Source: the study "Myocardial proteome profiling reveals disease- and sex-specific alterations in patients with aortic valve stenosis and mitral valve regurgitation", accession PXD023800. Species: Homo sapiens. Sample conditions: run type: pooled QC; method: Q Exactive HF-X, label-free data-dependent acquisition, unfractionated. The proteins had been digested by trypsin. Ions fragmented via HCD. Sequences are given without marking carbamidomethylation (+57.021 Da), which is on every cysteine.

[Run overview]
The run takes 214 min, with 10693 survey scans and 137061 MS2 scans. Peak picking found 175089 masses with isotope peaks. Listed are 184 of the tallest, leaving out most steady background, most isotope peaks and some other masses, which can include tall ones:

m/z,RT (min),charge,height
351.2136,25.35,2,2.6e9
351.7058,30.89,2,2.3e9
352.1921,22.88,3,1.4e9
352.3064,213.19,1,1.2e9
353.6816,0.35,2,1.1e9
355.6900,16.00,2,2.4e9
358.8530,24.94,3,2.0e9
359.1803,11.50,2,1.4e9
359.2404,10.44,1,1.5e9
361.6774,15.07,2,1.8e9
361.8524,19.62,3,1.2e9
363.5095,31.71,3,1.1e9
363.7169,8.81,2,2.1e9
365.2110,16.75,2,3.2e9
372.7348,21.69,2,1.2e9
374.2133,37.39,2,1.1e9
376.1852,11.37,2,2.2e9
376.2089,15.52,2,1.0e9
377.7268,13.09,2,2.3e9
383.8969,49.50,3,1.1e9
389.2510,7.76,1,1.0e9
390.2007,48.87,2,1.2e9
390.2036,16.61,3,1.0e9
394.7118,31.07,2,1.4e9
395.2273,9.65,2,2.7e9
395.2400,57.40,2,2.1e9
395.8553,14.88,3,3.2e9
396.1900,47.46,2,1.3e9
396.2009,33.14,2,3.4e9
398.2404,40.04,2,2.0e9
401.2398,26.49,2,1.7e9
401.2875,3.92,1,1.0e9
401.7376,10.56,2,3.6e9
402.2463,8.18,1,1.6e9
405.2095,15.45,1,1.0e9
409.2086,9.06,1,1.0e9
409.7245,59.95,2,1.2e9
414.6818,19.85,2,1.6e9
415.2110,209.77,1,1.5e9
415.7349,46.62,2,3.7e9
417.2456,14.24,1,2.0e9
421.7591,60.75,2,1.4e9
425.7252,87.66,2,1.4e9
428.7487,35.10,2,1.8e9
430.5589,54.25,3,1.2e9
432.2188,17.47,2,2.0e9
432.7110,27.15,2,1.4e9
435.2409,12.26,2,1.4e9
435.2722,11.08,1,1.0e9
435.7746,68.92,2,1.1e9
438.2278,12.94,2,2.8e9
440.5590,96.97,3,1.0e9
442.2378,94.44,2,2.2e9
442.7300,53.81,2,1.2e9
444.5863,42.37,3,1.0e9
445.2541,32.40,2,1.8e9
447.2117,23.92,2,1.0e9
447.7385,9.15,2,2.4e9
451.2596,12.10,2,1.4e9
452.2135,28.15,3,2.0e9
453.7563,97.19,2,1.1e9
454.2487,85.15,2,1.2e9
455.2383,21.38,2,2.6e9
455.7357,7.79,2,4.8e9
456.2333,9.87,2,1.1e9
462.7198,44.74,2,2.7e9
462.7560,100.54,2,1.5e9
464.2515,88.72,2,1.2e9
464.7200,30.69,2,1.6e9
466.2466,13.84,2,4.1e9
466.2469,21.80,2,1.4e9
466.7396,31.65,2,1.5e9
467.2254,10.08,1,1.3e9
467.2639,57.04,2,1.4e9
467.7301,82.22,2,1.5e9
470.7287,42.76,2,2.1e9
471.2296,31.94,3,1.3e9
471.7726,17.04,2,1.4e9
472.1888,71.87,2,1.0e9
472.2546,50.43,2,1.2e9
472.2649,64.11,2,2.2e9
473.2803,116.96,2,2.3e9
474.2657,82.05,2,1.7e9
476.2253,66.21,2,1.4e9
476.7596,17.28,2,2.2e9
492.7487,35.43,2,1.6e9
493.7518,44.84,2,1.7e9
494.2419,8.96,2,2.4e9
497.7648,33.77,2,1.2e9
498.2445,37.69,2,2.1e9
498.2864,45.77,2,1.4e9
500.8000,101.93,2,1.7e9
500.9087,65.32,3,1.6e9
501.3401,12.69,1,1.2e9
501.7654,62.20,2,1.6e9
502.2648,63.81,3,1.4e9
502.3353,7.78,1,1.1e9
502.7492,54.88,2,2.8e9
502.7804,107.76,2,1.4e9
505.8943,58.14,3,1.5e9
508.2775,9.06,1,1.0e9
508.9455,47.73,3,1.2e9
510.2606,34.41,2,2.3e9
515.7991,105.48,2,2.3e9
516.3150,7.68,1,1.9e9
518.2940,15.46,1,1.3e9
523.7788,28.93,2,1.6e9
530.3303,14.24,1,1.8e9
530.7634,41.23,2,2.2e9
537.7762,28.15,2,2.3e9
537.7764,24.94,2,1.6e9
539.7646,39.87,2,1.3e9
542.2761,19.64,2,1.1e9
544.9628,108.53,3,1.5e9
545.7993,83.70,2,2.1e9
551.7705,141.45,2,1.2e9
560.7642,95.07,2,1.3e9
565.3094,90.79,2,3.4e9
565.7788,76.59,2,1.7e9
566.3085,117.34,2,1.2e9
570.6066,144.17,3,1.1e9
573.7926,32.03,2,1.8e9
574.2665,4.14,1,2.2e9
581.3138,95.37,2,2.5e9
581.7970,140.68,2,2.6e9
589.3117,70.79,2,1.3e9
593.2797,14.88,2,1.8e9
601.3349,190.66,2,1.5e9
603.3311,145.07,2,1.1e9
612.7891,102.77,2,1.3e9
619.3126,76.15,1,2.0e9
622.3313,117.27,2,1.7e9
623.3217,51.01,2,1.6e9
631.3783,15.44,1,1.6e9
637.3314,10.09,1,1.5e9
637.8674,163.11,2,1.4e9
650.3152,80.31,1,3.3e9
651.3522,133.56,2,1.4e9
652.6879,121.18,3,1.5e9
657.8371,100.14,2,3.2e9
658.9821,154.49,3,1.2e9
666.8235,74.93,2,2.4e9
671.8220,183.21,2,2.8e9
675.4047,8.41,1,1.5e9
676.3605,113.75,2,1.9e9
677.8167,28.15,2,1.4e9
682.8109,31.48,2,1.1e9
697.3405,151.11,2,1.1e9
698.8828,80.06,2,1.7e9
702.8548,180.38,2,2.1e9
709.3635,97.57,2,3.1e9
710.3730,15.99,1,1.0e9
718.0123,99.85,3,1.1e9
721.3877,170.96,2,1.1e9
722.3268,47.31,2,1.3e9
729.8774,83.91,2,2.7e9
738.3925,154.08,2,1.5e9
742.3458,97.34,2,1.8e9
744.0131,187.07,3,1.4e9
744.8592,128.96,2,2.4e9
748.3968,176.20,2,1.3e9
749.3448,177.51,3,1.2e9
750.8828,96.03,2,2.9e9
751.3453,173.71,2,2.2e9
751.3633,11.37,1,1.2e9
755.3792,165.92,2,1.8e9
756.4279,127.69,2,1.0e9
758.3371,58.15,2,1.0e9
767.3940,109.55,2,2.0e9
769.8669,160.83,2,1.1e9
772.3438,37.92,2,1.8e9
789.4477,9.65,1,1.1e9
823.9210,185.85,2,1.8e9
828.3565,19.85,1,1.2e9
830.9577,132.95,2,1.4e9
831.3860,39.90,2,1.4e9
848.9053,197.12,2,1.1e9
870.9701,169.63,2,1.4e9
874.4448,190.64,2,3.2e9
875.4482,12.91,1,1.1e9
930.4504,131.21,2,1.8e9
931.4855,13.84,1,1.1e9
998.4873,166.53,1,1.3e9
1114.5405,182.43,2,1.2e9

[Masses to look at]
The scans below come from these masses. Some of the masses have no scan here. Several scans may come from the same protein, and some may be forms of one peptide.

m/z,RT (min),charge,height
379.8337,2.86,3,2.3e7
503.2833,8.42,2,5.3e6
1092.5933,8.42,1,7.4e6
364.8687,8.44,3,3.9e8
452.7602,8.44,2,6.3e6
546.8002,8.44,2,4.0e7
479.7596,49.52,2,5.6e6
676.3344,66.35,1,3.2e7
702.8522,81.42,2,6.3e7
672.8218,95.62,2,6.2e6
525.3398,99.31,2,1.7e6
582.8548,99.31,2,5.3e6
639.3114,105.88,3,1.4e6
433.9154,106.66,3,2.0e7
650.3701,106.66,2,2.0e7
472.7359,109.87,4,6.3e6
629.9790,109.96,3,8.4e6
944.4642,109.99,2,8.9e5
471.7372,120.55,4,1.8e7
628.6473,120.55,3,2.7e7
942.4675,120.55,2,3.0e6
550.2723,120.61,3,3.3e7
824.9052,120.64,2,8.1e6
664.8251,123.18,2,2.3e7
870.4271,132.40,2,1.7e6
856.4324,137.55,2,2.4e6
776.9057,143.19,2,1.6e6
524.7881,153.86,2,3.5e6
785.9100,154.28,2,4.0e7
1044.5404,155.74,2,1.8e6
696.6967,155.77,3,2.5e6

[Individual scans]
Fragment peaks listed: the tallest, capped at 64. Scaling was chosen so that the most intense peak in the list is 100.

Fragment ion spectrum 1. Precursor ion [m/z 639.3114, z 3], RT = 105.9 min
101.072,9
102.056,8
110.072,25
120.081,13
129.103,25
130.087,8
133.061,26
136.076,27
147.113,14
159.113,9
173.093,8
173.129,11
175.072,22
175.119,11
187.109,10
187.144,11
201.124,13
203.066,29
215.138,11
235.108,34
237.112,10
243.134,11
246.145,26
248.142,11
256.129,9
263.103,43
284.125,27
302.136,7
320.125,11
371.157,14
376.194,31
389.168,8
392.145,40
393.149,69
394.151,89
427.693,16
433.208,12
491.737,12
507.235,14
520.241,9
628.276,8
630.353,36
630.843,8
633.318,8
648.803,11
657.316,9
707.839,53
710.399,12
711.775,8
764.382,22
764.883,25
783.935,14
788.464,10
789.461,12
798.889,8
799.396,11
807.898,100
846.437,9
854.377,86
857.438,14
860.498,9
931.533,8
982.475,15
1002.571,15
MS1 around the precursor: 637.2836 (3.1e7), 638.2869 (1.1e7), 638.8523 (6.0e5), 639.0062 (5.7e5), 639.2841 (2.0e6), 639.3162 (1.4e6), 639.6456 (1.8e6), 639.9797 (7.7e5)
Best match: DSVSLTW(diox)LKPEHDGGSR, 90%
What each peak is:
807.898: y14 2+
854.377: y8
707.839: y12 2+
376.194: y4
203.066: b2
284.125: b3-H2O
110.072: Imm-H
764.883: y13 2+ isotope
764.382: y13 2+
175.072: a2
427.693: y8 2+
982.475: y9
371.157: b4-H2O
857.438: y15 2+
201.124: int. SL
491.737: y9 2+
433.208: int. LTW(diox)
215.138: int. LT
187.144: int. LT-CO
320.125: int. TW(diox)
175.119: y1
799.396: y14-NH3 2+
173.129: int. SL-CO
648.803: y11-NH3 2+
237.112: y5-H2O 2+
187.109: int. SV
520.241: int. SLTW(diox)
159.113: int. SV-CO
657.316: y11 2+
798.889: y14-H2O 2+
102.056: Imm-E
389.168: b4
628.276: y6
302.136: b3

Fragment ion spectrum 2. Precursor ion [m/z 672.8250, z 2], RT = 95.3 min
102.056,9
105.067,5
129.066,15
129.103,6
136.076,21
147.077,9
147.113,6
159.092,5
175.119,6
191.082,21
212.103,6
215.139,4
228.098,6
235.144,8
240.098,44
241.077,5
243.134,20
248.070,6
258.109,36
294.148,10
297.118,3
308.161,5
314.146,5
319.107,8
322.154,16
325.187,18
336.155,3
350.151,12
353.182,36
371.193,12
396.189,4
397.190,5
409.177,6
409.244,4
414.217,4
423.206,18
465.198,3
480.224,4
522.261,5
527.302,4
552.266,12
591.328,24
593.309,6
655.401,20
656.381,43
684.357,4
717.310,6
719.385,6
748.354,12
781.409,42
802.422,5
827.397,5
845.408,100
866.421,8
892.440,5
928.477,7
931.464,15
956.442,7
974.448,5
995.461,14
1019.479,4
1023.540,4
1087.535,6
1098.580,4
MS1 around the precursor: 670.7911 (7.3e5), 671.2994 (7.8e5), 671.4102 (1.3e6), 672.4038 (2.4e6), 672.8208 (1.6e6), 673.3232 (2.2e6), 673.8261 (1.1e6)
Best match: EQLEPPEIDM(ox)K, 99%
What each peak is:
845.408: y7
240.098: b2-H2O
781.409: y7-CH4SO
258.109: b2
353.182: b3-H2O
243.134: int. LE
423.206: y7 2+
552.266: int. PPEID
371.193: b3
748.354: y6
294.148: y2
102.056: a1
956.442: y8-H2O
147.113: y1
1087.535: y9
409.177: y3
129.103: y1-H2O
974.448: y8
827.397: y7-H2O
522.261: y4
684.357: y6-CH4SO
215.139: int. LE-CO
1023.540: y9-CH4SO
Likely co-fragmented peptide: YWEM(ox)QPATFR/2 at m/z 672.81, with y1 175.119, b2 350.151, y5 591.328, y6 719.385, y7 866.421, y8 995.461

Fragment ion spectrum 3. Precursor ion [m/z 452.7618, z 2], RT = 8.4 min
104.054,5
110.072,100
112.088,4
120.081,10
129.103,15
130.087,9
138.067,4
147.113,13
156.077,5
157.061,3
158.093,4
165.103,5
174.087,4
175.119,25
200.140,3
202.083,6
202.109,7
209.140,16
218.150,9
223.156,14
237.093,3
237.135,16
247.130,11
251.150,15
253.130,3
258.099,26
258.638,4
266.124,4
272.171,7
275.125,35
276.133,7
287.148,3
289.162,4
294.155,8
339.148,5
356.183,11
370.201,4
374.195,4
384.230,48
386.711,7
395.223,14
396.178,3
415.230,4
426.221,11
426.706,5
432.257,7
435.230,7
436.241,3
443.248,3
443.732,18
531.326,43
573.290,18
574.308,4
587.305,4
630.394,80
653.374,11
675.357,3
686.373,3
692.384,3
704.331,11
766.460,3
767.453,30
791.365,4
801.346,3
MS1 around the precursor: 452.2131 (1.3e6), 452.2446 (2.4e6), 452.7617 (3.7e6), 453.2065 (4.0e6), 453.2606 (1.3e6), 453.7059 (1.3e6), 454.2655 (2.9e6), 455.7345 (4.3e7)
Best match: HHVVSGLR, 98%
What each peak is:
110.072: Imm-H
630.394: y6
384.230: y7 2+
531.326: y5
275.125: b2
767.453: y7
175.119: y1
237.135: b4 2+
356.183: b3-H2O
247.130: a2
432.257: y4
158.093: y1-NH3
112.088: Imm-R-NH3
374.195: b3
415.230: y4-NH3

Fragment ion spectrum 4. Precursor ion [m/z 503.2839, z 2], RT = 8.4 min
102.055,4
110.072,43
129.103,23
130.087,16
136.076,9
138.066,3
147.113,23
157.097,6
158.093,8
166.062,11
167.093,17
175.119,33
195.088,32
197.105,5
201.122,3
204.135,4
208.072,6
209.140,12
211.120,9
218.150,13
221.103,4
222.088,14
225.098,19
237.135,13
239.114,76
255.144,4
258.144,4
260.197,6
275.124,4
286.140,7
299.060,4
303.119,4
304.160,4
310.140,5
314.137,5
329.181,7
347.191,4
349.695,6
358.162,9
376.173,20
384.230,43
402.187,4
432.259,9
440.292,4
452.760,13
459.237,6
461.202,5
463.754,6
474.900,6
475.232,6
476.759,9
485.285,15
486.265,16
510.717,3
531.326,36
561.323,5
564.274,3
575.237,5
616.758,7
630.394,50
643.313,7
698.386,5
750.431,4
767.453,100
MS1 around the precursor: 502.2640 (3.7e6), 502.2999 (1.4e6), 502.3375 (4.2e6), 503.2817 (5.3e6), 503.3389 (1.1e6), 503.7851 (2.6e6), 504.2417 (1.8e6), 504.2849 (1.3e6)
Against scan 3, the neutral mass is about 101.04 Da heavier. The two peak together, so the shorter may have broken off the longer in the ion source. The peaks in common include scan 3's y1, y4, y5, y6, y7 and y7 2+. Moved by the same mass: scan 3's b2 to 376.173 (b3 here).
Best match: THHVVSGLR, 99%
What each peak is:
767.453: y7
239.114: b2
630.394: y6
110.072: Imm-H
384.230: y7 2+
531.326: y5
175.119: y1
376.173: b3
452.760: y8 2+
237.135: int. HV
209.140: int. HV-CO
358.162: b3-H2O
432.259: y4
211.120: a2
158.093: y1-NH3
750.431: y7-NH3
221.103: b2-H2O
275.124: int. HH
258.144: int. SGL

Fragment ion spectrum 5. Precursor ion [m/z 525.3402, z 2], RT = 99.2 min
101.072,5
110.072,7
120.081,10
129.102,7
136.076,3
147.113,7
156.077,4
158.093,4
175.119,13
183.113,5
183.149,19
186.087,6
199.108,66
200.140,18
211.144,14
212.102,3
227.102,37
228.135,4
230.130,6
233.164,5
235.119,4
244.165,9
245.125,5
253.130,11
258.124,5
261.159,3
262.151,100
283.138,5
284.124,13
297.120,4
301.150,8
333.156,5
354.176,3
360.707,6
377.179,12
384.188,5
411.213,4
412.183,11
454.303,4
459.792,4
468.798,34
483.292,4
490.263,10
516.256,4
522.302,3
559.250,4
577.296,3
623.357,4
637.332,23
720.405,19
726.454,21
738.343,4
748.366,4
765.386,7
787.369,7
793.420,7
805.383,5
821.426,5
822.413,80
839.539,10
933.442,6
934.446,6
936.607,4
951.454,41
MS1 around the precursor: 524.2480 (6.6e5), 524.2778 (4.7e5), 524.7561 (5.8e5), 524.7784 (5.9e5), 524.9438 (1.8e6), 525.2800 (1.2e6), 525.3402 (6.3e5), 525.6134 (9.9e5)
Best match: IPISGKPLPK, 99%
What each peak is:
468.798: y9 2+
726.454: y7
183.149: a2
211.144: b2
839.539: y8
244.165: y2
129.102: y1-H2O
147.113: y1
454.303: y4
459.792: y9-H2O 2+

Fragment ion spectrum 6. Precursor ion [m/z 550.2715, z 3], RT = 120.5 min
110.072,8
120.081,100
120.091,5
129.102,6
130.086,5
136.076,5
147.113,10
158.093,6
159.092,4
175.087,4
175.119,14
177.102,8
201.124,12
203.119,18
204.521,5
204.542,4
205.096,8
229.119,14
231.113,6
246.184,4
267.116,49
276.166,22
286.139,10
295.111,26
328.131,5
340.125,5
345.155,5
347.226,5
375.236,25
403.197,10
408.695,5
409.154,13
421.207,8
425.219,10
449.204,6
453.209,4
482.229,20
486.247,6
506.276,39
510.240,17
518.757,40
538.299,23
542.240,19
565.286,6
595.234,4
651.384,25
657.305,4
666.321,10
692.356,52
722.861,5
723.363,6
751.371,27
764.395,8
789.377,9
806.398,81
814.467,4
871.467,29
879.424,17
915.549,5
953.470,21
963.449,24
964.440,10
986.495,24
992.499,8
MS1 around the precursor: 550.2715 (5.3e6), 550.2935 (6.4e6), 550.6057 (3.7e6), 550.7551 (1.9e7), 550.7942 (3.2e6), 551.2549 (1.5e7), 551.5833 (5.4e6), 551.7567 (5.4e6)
Best match: FGISDHIDSACVTVK, 99%
What each peak is:
120.081: Imm-F
751.371: y14 2+
879.424: y8
666.321: y12 2+
147.113: y1
205.096: b2
992.499: y9
110.072: Imm-H
764.395: y7
177.102: a2
129.102: y1-H2O
723.363: y13 2+ isotope
565.286: y10 2+
340.125: int. SDH
130.086: y1-NH3
722.861: y13 2+
347.226: y3
246.184: y2
657.305: b6
453.209: int. ISDH
Likely co-fragmented peptide: M(ox)FNWMVTR/2 at m/z 550.75, with y1 175.119, y2 276.166, b2 295.111, y3 375.236, b3 409.154, y4 506.276, b4 595.234, y5 692.356, y6 806.398, y7 953.470

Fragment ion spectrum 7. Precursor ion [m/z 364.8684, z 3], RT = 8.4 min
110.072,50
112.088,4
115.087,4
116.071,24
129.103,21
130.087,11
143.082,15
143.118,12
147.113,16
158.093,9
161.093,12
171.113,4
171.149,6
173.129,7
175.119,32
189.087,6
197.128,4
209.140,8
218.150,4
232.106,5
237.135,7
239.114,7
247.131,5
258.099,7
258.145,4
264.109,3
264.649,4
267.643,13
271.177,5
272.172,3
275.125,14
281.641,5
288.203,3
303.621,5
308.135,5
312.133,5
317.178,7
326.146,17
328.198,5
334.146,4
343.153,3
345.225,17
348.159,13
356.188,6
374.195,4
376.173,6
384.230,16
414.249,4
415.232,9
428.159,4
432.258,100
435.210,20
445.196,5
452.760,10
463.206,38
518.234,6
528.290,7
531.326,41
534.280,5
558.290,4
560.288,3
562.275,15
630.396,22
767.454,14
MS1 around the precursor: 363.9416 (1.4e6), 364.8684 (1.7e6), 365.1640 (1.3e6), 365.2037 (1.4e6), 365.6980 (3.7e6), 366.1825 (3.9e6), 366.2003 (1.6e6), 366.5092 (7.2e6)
Relative to scan 4, this peptide measures about 87.03 Da heavier. The two peak together, so the shorter may have broken off the longer in the ion source. The peaks in common include scan 4's y1, y4, y5, y6, y7, y7 2+ and y8 2+. Moved by the same mass: scan 4's b2 to 326.146 (b3 here), b3 to 463.206 (b4 here).
Best match: STHHVVSGLR, 99%
What each peak is:
432.258: y4
110.072: Imm-H
531.326: y5
463.206: b4
175.119: y1
630.396: y6
435.210: a4
345.225: y3
326.146: b3
384.230: y7 2+
562.275: b5
767.454: y7
275.125: int. HH
161.093: a2
143.118: int. GL-CO
452.760: y8 2+
158.093: y1-NH3
415.232: y4-NH3
209.140: int. HV-CO
239.114: int. TH
237.135: int. HV
376.173: int. THH
189.087: b2
534.280: a5
308.135: b3-H2O
445.196: b4-H2O
247.131: int. HH-CO
232.106: b4 2+
271.177: y2-NH3
328.198: y3-NH3
281.641: b5 2+
171.113: int. GL
258.145: int. SGL
374.195: int. HHV
112.088: Imm-R-NH3
414.249: y4-H2O
288.203: y2

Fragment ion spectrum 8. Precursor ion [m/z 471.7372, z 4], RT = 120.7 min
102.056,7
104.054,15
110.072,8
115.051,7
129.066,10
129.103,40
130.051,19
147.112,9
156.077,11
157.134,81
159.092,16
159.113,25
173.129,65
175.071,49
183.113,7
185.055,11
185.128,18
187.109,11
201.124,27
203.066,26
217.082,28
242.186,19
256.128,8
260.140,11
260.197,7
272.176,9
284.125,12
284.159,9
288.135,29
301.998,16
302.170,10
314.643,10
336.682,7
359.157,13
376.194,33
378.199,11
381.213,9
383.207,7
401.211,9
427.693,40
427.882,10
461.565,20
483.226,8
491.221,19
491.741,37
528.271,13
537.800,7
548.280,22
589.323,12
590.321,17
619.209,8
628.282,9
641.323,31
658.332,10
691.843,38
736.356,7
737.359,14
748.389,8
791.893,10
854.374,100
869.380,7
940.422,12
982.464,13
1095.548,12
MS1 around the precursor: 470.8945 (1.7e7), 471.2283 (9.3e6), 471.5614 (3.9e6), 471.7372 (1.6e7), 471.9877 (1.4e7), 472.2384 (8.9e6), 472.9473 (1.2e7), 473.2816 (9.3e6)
Against scan 1, the neutral mass is about 31.99 Da lighter. Shared peaks include that scan's b2, y4, y6, y8, y8 2+, y9 and y9 2+. Shifted by that mass, divided by the ion's charge: scan 1's y11 2+ to 641.323, y12 2+ to 691.843, y13 2+ to 748.389, y14 2+ to 791.893.
Best match: DSVSLTWLKPEHDGGSR, 99%
What each peak is:
854.374: y8
173.129: int. SL-CO
175.071: a2
427.693: y8 2+
691.843: y12 2+
491.741: y9 2+
376.194: y4
641.323: y11 2+
288.135: int. TW
201.124: int. SL
203.066: b2
159.113: int. SV-CO
548.280: y10 2+
461.565: y12 3+
491.221: y5
242.186: int. LK
159.092: Imm-W
982.464: y9
528.271: y14 3+
1095.548: y10
284.125: b3-H2O
260.140: int. TW-CO
187.109: int. SV
185.055: b2-H2O
427.882: y11 3+
791.893: y14 2+
314.643: y6 2+
302.170: int. SLT
284.159: int. SLT-H2O
628.282: y6
110.072: Imm-H
748.389: y13 2+
483.226: y9-NH3 2+
102.056: Imm-E
115.051: int. GG
183.113: int. SL-H2O

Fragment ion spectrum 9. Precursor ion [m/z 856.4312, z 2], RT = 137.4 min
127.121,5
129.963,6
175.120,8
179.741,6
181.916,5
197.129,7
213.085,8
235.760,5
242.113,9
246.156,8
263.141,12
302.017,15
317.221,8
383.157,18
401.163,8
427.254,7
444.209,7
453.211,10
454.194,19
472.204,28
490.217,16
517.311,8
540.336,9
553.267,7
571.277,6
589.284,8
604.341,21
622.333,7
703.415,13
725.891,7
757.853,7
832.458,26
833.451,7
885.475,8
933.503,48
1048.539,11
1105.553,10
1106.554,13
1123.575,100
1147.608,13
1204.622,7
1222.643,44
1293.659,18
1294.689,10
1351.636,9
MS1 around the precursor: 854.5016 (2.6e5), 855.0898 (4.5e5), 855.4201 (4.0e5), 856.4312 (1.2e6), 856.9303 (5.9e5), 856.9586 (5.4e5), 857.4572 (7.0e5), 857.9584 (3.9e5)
Best match: ETSTAVW(kyn)TEVSATVAR, 90%
What each peak is:
1123.575: y10
933.503: y9
1222.643: y11
472.204: b5-H2O
832.458: y8
604.341: y6
490.217: b5
703.415: y7
1106.554: y10-NH3
1105.553: y10-H2O
589.284: b6
246.156: y2
213.085: b2-H2O
517.311: y5
175.120: y1
401.163: b4-H2O
1204.622: y11-H2O
571.277: b6-H2O

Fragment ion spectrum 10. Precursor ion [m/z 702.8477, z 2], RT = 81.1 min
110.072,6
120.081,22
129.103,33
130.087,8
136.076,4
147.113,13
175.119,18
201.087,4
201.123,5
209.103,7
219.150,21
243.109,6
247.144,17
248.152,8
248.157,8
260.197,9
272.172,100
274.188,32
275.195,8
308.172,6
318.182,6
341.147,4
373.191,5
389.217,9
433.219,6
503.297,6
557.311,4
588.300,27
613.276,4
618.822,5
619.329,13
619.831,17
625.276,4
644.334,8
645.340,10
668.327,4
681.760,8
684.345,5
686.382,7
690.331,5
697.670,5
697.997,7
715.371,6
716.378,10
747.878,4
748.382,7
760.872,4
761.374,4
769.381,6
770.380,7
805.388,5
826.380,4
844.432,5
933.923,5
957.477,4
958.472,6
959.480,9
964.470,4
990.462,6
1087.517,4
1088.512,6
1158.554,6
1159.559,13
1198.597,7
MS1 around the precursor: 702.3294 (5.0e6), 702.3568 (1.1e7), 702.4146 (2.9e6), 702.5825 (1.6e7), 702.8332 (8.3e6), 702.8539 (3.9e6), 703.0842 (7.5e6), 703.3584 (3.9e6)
Best match: VFAENQ(deam)AGLSDPR, 70% or VFAEN(deam)QAGLSDPR, 15%
What each peak is (top candidate):
272.172: y2
120.081: Imm-F
219.150: a2
175.119: y1
247.144: b2
644.334: y6
1158.554: y11
958.472: y9
715.371: y7
318.182: b3
844.432: y8
1087.517: y10

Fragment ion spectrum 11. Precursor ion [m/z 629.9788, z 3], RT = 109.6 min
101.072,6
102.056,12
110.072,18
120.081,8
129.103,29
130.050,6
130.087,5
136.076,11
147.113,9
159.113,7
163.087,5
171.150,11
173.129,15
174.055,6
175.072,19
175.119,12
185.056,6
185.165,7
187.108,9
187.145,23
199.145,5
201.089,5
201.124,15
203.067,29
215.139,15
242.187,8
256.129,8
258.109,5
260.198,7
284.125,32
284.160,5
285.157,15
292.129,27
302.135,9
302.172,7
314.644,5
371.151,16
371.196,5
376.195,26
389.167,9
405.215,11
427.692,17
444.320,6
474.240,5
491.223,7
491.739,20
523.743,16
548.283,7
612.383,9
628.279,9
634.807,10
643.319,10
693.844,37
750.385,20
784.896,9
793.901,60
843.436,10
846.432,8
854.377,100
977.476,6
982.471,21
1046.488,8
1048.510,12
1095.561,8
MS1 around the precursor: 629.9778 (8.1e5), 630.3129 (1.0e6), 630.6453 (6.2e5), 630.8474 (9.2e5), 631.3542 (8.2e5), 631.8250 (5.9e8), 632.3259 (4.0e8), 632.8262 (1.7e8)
Compared with scan 8, this peptide measures about 3.99 Da heavier. The peaks in common include scan 8's y6, y6 2+, y8, y8 2+, y9, y9 2+, y10 and y10 2+. Moved by the same mass, divided by the ion's charge: that scan's y11 2+ to 643.319, y12 2+ to 693.844, y13 2+ to 750.385, y14 2+ to 793.901.
Best match: DSVSLTW(kyn)LKPEHDGGSR, 90%
What each peak is:
854.377: y8
793.901: y14 2+
693.844: y12 2+
284.125: b3-H2O
203.067: b2
292.129: int. TW(kyn)
376.195: y4
187.145: int. LT-CO
982.471: y9
491.739: y9 2+
750.385: y13 2+
175.072: a2
110.072: Imm-H
427.692: y8 2+
215.139: int. LT
173.129: int. SL-CO
201.124: int. SL
175.119: y1
102.056: Imm-E
405.215: int. LTW(kyn)
643.319: y11 2+
843.436: y15 2+
634.807: y11-NH3 2+
628.279: y6
389.167: b4
187.108: int. SV
302.135: b3
784.896: y14-H2O 2+
1095.561: y10
242.187: int. LK
159.113: int. SV-CO
548.283: y10 2+
491.223: y5
302.172: int. SLT
185.056: b2-H2O
314.644: y6 2+
284.160: int. SLT-H2O

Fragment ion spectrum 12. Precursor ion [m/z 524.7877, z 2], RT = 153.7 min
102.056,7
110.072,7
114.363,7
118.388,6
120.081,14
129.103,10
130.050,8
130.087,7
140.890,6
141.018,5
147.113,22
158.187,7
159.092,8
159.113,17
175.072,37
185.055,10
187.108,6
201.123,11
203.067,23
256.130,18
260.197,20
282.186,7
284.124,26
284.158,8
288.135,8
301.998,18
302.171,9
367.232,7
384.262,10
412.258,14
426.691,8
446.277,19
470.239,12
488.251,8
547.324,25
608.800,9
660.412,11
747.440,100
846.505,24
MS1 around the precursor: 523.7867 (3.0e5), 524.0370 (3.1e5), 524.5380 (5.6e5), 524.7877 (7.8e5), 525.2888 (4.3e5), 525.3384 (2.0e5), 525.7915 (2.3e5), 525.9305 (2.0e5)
Best match: DSVSLTWLK, 99%
What each peak is:
747.440: y6
175.072: a2
284.124: b3-H2O
547.324: y4
846.505: y7
203.067: b2
147.113: y1
260.197: y2
446.277: y3
159.113: int. SV-CO
201.123: int. SL
660.412: y5
129.103: y1-H2O
185.055: b2-H2O
302.171: int. SLT
288.135: int. TW
159.092: Imm-W
488.251: int. SLTW
130.087: y1-NH3
187.108: int. SV

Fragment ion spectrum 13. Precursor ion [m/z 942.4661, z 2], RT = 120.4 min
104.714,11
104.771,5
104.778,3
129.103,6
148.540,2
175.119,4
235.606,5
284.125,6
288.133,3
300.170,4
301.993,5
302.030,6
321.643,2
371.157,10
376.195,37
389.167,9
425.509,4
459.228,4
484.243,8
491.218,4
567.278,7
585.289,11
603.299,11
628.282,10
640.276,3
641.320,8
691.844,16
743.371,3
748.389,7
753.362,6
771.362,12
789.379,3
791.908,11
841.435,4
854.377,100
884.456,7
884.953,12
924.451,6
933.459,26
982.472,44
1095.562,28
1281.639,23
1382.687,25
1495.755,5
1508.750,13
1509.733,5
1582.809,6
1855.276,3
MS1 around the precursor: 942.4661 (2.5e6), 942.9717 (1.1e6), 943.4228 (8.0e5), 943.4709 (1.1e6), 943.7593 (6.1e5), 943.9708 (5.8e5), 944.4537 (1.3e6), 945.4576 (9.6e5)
The same neutral mass as scan 8, at another charge and at about the same time. Recurring here: scan 8's y6, y8, y9, y10, y11 2+, y12 2+, y13 2+ and y14 2+.
Best match: DSVSLTWLKPEHDGGSR, 99%
What each peak is:
854.377: y8
982.472: y9
376.195: y4
1095.562: y10
933.459: precursor-H2O 2+
1382.687: y12
1281.639: y11
691.844: y12 2+
1508.750: b13
771.362: b7-H2O
884.953: y16 2+
603.299: b6
791.908: y14 2+
585.289: b6-H2O
371.157: b4-H2O
628.282: y6
389.167: b4
484.243: b5-H2O
641.320: y11 2+
884.456: b8-H2O
748.389: y13 2+
284.125: b3-H2O
1582.809: y14
1495.755: y13
175.119: y1
300.170: int. WL
491.218: y5
841.435: y15 2+
789.379: b7
288.133: int. TW

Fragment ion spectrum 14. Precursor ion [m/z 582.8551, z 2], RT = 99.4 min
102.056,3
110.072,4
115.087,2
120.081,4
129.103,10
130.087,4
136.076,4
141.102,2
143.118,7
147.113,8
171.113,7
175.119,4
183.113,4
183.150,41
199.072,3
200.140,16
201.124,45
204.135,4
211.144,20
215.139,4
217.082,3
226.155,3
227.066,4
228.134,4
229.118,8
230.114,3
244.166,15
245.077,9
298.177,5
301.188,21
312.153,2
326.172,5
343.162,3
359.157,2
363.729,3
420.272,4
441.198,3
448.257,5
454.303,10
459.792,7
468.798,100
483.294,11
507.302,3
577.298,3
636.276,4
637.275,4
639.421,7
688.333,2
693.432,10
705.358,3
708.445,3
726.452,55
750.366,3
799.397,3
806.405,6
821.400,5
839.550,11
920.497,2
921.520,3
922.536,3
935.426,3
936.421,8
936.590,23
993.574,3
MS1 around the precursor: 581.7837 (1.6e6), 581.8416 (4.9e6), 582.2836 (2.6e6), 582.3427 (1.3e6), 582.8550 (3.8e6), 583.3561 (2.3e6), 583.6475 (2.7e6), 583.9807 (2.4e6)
Relative to scan 5, the neutral mass is about 115.03 Da heavier. The two peak together, so the shorter may have broken off the longer in the ion source. The peaks in common include that scan's y1, y2, y4, y7 and y9 2+. Shifted by that mass: scan 5's b2 to 326.172 (b3 here).
Best match: DIPISGKPLPK, 99%
What each peak is:
468.798: y9 2+
726.452: y7
201.124: a2
183.150: int. IP-CO
936.590: y9
211.144: int. IP
244.166: y2
483.294: int. PISGK
129.103: y1-H2O
454.303: y4
229.118: b2
147.113: y1
639.421: y6
459.792: y9-H2O 2+
326.172: b3
298.177: a3
420.272: y8 2+
130.087: y1-NH3
226.155: y2-H2O
363.729: y7 2+
708.445: y7-H2O

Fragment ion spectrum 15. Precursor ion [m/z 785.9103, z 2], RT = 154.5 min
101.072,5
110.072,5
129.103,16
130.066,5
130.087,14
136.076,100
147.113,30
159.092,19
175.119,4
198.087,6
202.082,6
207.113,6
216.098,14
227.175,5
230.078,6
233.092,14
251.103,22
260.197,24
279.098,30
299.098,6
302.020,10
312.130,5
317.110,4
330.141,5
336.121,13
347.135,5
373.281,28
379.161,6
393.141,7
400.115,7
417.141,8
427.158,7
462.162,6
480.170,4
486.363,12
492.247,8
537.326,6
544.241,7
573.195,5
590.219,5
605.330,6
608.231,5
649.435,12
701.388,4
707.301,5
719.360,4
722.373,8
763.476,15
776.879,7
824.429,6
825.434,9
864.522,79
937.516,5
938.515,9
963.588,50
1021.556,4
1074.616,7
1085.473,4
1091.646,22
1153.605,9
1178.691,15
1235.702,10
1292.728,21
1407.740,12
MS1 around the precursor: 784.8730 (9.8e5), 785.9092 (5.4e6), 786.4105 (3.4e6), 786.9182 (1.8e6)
Best match: YDGGSQVTNYILLK, 99%
What each peak is:
136.076: Imm-Y
864.522: y7
963.588: y8
147.113: y1
279.098: b2
373.281: y3
260.197: y2
1091.646: y9
251.103: a2
1292.728: y12
129.103: y1-H2O
1178.691: y10
763.476: y6
130.087: y1-NH3
216.098: int. SQ
336.121: b3
486.363: y4
1407.740: y13
649.435: y5
1235.702: y11
492.247: int. TNYI
393.141: b4
1074.616: y9-NH3
462.162: b5-H2O
379.161: int. TNY
202.082: int. GGS
230.078: int. DGG
537.326: y9-H2O 2+
198.087: int. SQ-H2O
608.231: b6
330.141: int. GGSQ
590.219: b6-H2O
707.301: b7
101.072: Imm-Q
227.175: int. IL
480.170: b5
317.110: int. DGGS

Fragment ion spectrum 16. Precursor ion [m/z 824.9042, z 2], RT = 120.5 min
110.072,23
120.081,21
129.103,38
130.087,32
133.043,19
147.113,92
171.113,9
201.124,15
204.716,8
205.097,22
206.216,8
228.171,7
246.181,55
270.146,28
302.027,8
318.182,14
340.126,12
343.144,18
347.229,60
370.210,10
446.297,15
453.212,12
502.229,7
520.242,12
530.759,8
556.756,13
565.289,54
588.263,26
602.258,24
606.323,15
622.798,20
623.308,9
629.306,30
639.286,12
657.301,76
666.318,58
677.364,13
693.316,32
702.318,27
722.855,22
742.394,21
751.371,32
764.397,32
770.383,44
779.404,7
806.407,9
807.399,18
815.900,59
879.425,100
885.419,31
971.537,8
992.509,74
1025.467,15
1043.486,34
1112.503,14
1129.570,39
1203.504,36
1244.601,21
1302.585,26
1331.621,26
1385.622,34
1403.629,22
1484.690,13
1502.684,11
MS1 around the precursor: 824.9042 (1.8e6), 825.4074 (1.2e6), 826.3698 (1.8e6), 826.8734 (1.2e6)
The same neutral mass as scan 6, in a different charge state and at about the same time. Recurring here: scan 6's y3, y7, y8, y9, y10 2+, y12 2+, y13 2+ and y14 2+.
Best match: FGISDHIDSACVTVK, 99%
What each peak is:
879.425: y8
147.113: y1
657.301: b6
992.509: y9
347.229: y3
815.900: precursor-H2O 2+
666.318: y12 2+
246.181: y2
565.289: y10 2+
770.383: b7
1129.570: y10
129.103: y1-H2O
1203.504: b11
1385.622: b13-H2O
1043.486: b10
130.087: y1-NH3
751.371: y14 2+
693.316: b13-H2O 2+
764.397: y7
885.419: b8
629.306: a6
702.318: b13 2+
1331.621: y12
1302.585: b12
602.258: b11 2+
110.072: Imm-H
1403.629: b13
722.855: y13 2+
205.097: b2
120.081: Imm-F
1244.601: y11
742.394: a7
622.798: y11 2+
133.043: Imm-C(cam)
1025.467: b10-H2O
606.323: y5
446.297: y4
201.124: int. IS
318.182: b3
1484.690: b14-H2O
677.364: y6
520.242: b5
453.212: int. ISDH
340.126: int. SDH
639.286: b6-H2O
1502.684: b14
171.113: int. GI
228.171: y2-H2O
502.229: b5-H2O

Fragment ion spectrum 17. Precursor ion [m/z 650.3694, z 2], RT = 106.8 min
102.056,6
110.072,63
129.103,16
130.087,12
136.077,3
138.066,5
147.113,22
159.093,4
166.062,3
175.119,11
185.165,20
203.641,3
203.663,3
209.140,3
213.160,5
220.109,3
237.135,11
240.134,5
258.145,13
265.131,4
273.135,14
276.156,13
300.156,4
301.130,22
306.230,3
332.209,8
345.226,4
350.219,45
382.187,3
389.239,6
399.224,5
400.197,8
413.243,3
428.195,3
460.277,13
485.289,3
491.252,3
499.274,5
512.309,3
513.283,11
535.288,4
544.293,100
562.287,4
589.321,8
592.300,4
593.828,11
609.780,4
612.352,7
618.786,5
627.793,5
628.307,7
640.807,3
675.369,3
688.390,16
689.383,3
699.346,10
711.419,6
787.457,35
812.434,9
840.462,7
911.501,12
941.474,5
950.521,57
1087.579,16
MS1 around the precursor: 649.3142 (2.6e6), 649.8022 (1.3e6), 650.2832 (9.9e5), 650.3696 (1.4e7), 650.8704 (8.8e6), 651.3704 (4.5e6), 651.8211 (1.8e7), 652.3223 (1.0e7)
Best match: IVHYVVEALEK, 99%
What each peak is:
544.293: y9 2+
110.072: Imm-H
950.521: y8
350.219: b3
787.457: y7
301.130: int. HY
147.113: y1
185.165: a2
1087.579: y9
129.103: y1-H2O
688.390: y6
273.135: int. HY-CO
258.145: y2-H2O
460.277: y4
276.156: y2
911.501: b8
130.087: y1-NH3
237.135: int. VH
513.283: b4
593.828: y10 2+
400.197: int. VHY
589.321: y5
332.209: b3-H2O
612.352: b5
840.462: b7
711.419: b6
102.056: Imm-E
389.239: y3
213.160: b2
399.224: int. VVEA
535.288: y9-H2O 2+
300.156: int. VEA
485.289: a4
136.077: Imm-Y
209.140: int. VH-CO
413.243: int. VEAL
491.252: int. YVVE

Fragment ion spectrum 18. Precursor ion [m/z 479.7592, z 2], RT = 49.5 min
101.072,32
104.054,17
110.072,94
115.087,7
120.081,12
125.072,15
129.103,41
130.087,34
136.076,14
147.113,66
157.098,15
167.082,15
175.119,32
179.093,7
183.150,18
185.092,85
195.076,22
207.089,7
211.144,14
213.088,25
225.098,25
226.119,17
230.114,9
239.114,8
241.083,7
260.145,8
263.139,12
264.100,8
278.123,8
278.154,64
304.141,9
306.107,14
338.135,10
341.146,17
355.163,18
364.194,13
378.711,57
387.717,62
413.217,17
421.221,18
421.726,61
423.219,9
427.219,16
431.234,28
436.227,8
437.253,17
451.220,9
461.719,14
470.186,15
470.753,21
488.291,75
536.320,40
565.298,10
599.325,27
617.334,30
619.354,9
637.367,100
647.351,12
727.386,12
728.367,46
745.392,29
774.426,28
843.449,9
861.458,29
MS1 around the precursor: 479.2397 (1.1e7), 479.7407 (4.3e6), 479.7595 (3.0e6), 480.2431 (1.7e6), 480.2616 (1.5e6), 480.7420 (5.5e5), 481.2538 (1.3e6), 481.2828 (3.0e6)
Best match: PSHTVYVR, 99%
What each peak is:
637.367: y5
110.072: Imm-H
185.092: b2
387.717: y6 2+
378.711: y6-H2O 2+
536.320: y4
175.119: y1
861.458: y7
774.426: y6
431.234: y7 2+
225.098: int. SH
470.753: precursor-H2O 2+
437.253: y3
167.082: b2-H2O
157.098: a2
136.076: Imm-Y
263.139: int. VY
304.141: b3-H2O
843.449: y7-H2O
619.354: y5-H2O
239.114: int. HT
207.089: int. SH-H2O

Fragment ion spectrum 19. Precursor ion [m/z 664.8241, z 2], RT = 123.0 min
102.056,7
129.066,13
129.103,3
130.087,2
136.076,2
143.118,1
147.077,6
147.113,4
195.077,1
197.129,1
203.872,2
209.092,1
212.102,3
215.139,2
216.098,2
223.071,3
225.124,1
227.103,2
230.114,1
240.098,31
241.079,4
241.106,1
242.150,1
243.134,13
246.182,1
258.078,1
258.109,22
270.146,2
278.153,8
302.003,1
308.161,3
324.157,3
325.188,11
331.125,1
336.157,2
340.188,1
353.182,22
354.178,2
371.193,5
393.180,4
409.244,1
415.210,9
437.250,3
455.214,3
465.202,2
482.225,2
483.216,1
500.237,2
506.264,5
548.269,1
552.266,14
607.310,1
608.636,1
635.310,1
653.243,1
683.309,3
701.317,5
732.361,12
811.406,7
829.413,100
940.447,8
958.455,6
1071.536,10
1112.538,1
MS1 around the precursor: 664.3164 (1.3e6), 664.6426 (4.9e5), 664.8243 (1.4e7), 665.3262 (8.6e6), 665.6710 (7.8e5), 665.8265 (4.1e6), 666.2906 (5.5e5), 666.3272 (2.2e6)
Against scan 2, this peptide measures about 16.00 Da lighter. Recurring here: scan 2's b2, b3 and y1. Moved by the same mass: scan 2's y2 to 278.153, y3 to 393.180, y4 to 506.264, y6 to 732.361, y7 to 829.413.
Best match: EQLEPPEIDMK, 99%
What each peak is:
829.413: y7
240.098: b2-H2O
353.182: b3-H2O
258.109: b2
552.266: int. PPEID
243.134: int. LE
732.361: y6
1071.536: y9
415.210: y7 2+
278.153: y2
940.447: y8-H2O
811.406: y7-H2O
102.056: a1
958.455: y8
371.193: b3
506.264: y4
241.079: b2-NH3
147.113: y1
393.180: y3
683.309: int. PPEIDM
455.214: int. PEID
324.157: int. EPP
129.103: y1-H2O
227.103: int. EP
215.139: int. LE-CO
130.087: y1-NH3
482.225: b4-H2O
500.237: b4
635.310: y5
230.114: a2
340.188: int. LEP
225.124: int. LE-H2O
242.150: int. QL
209.092: int. EP-H2O

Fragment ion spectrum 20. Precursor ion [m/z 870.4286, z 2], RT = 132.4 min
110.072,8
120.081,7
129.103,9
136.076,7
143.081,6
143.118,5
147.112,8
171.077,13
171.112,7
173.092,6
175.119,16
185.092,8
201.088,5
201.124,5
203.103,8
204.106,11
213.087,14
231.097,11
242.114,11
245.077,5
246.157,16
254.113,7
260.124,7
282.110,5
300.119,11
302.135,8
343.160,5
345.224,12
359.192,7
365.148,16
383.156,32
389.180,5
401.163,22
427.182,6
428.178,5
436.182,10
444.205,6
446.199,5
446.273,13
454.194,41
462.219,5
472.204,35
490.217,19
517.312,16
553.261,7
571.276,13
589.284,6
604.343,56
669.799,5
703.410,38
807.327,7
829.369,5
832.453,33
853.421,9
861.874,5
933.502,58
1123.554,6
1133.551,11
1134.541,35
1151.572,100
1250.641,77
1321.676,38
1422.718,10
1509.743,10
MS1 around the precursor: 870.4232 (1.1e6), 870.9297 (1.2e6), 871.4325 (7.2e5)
Relative to scan 9, this peptide measures about 27.99 Da heavier. Shared peaks include that scan's b6, y1, y2, y5, y6, y7, y8 and y9. Shifted by that mass: scan 9's y10 to 1151.572, y11 to 1250.641.
Best match: ETSTAVW(diox)TEVSATVAR, 90%
What each peak is:
1151.572: y10
1250.641: y11
933.502: y9
604.343: y6
703.410: y7
1321.676: y12
472.204: b5-H2O
1134.541: y10-NH3
832.453: y8
401.163: b4-H2O
490.217: b5
175.119: y1
246.157: y2
517.312: y5
213.087: b2-H2O
446.273: y4
571.276: b6-H2O
345.224: y3
242.114: int. STA-H2O
300.119: b3-H2O
1133.551: y10-H2O
231.097: b2
1422.718: y13
203.103: a2
359.192: int. STAV
171.112: int. AV
260.124: int. STA
173.092: int. TA
589.284: b6
201.124: int. TV
389.180: int. AVW(diox)
143.118: int. AV-CO
462.219: a5

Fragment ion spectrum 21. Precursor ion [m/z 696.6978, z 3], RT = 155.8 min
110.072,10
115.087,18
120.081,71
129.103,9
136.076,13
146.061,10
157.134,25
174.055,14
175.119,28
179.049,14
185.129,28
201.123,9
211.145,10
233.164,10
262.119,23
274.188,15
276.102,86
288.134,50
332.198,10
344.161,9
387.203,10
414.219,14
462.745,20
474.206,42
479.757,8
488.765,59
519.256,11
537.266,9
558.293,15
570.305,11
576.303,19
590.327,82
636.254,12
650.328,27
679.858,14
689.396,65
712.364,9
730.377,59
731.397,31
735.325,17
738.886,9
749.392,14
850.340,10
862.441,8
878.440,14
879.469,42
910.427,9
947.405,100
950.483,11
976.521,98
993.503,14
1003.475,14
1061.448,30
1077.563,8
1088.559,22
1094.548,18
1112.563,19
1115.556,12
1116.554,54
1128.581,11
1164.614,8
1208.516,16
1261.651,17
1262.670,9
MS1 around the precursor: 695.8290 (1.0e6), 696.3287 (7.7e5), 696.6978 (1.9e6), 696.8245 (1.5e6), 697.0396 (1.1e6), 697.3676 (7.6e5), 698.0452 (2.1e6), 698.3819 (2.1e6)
Best match: LPYTTPGPPSTPW(kyn)VTNVTR, 90%
What each peak is:
976.521: y8
590.327: y5
689.396: y6
730.377: b7
488.765: y8 2+
879.469: y7
175.119: y1
1112.563: b11
576.303: b5
1094.548: b11-H2O
1261.651: y11
558.293: b5-H2O
993.503: b10-H2O
679.858: y12 2+
136.076: Imm-Y
387.203: int. PW(kyn)V
211.145: b2
537.266: int. PGPPST
712.364: b7-H2O
862.441: y7-NH3
1077.563: y9
479.757: y8-H2O 2+

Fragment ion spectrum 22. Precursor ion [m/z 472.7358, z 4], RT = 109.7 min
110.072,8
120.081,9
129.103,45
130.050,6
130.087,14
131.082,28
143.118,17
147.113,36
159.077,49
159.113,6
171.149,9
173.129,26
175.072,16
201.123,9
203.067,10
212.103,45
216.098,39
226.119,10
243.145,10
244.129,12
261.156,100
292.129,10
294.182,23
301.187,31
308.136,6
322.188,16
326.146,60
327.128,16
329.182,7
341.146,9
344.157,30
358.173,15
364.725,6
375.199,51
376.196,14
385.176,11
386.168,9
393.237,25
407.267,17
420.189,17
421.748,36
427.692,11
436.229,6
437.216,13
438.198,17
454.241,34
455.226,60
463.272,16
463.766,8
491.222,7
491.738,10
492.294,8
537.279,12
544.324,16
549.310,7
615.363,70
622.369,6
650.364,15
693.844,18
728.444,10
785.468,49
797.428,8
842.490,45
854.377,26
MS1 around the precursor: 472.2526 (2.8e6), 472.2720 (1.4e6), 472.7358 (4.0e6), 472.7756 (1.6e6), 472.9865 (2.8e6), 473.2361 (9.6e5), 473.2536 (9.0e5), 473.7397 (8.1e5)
Best match: DSVSLTW(kyn)LKPEHDGGSR, 40%
What each peak is:
854.377: y8
693.844: y12 2+
175.072: a2
376.196: y4
427.692: y8 2+
491.738: y9 2+
203.067: b2
110.072: Imm-H
491.222: y5

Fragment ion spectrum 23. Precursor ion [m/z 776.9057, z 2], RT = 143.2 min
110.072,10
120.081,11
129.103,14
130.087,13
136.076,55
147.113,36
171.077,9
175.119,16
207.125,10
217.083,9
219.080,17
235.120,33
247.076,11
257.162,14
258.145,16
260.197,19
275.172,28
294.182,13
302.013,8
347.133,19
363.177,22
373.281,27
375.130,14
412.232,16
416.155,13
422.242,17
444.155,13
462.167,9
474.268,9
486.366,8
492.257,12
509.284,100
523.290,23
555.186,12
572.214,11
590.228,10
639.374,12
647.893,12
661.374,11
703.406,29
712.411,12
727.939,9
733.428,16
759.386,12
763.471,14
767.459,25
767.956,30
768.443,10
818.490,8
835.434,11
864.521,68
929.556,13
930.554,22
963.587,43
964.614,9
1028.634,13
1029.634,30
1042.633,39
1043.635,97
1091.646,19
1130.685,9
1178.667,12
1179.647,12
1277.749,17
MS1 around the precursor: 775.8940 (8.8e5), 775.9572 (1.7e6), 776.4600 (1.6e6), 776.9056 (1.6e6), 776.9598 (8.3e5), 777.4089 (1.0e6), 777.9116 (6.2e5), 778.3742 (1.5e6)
Relative to scan 15, this peptide measures about 18.01 Da lighter. Shared peaks include scan 15's y1, y2, y3, y4, y6, y7, y8 and y9. Shifted by that mass: that scan's b4 to 375.130, b5 to 462.167, b6 to 590.228.
Best match: YD(-h2o)GGSQVTNYILLK, 85%
What each peak is:
864.521: y7
136.076: Imm-Y
963.587: y8
147.113: y1
373.281: y3
260.197: y2
347.133: a4
1091.646: y9
375.130: b4
763.471: y6
129.103: y1-H2O
130.087: y1-NH3
444.155: b5-H2O
572.214: b6-H2O
590.228: b6
462.167: b5
486.366: y4

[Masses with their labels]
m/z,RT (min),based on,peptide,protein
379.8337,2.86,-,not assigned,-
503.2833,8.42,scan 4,THHVVSGLR,TTN
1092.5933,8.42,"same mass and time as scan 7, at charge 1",STHHVVSGLR,TTN
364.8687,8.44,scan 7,STHHVVSGLR,TTN
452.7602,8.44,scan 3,HHVVSGLR,TTN
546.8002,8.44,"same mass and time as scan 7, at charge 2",STHHVVSGLR,TTN
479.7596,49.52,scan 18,PSHTVYVR,TTN
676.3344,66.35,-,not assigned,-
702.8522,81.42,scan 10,VFAENQ(deam)AGLSDPR (site uncertain),TTN
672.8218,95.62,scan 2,EQLEPPEIDM(ox)K,TTN
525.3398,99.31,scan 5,IPISGKPLPK,TTN
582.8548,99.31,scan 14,DIPISGKPLPK,TTN
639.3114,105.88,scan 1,DSVSLTW(diox)LKPEHDGGSR,TTN
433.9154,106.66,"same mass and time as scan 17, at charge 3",IVHYVVEALEK,TTN
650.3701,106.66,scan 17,IVHYVVEALEK,TTN
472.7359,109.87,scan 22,DSVSLTW(kyn)LKPEHDGGSR (only a guess),"TTN, if the peptide is right"
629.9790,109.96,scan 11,DSVSLTW(kyn)LKPEHDGGSR,TTN
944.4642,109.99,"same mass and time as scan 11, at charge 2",DSVSLTW(kyn)LKPEHDGGSR,TTN
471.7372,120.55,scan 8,DSVSLTWLKPEHDGGSR,TTN
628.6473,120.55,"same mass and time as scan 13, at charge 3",DSVSLTWLKPEHDGGSR,TTN
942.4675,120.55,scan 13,DSVSLTWLKPEHDGGSR,TTN
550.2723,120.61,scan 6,FGISDHIDSACVTVK,TTN
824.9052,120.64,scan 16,FGISDHIDSACVTVK,TTN
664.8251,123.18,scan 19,EQLEPPEIDMK,TTN
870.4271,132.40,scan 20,ETSTAVW(diox)TEVSATVAR,TTN
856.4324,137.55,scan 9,ETSTAVW(kyn)TEVSATVAR,TTN
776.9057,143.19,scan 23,YD(-h2o)GGSQVTNYILLK,TTN
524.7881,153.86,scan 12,DSVSLTWLK,TTN
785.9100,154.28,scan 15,YDGGSQVTNYILLK,TTN
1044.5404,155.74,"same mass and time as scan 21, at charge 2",LPYTTPGPPSTPW(kyn)VTNVTR,TTN
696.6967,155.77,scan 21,LPYTTPGPPSTPW(kyn)VTNVTR,TTN

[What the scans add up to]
- Scans 1, 2, 3, 4, 5, 6, 7, 8, 9, 10, 11, 12, 13, 14, 15, 16, 17, 18, 19, 20, 21 and 23: 15 peptides of Titin (TTN, Q8WZ42). These scans cover residues 27316-27343, 27356-27365, 27374-27386, 27396-27406, 27409-27416, 27424-27434, 27523-27536, 27538-27553 and 27577-27610 of its 34350 residues. Scan 22 may belong here too.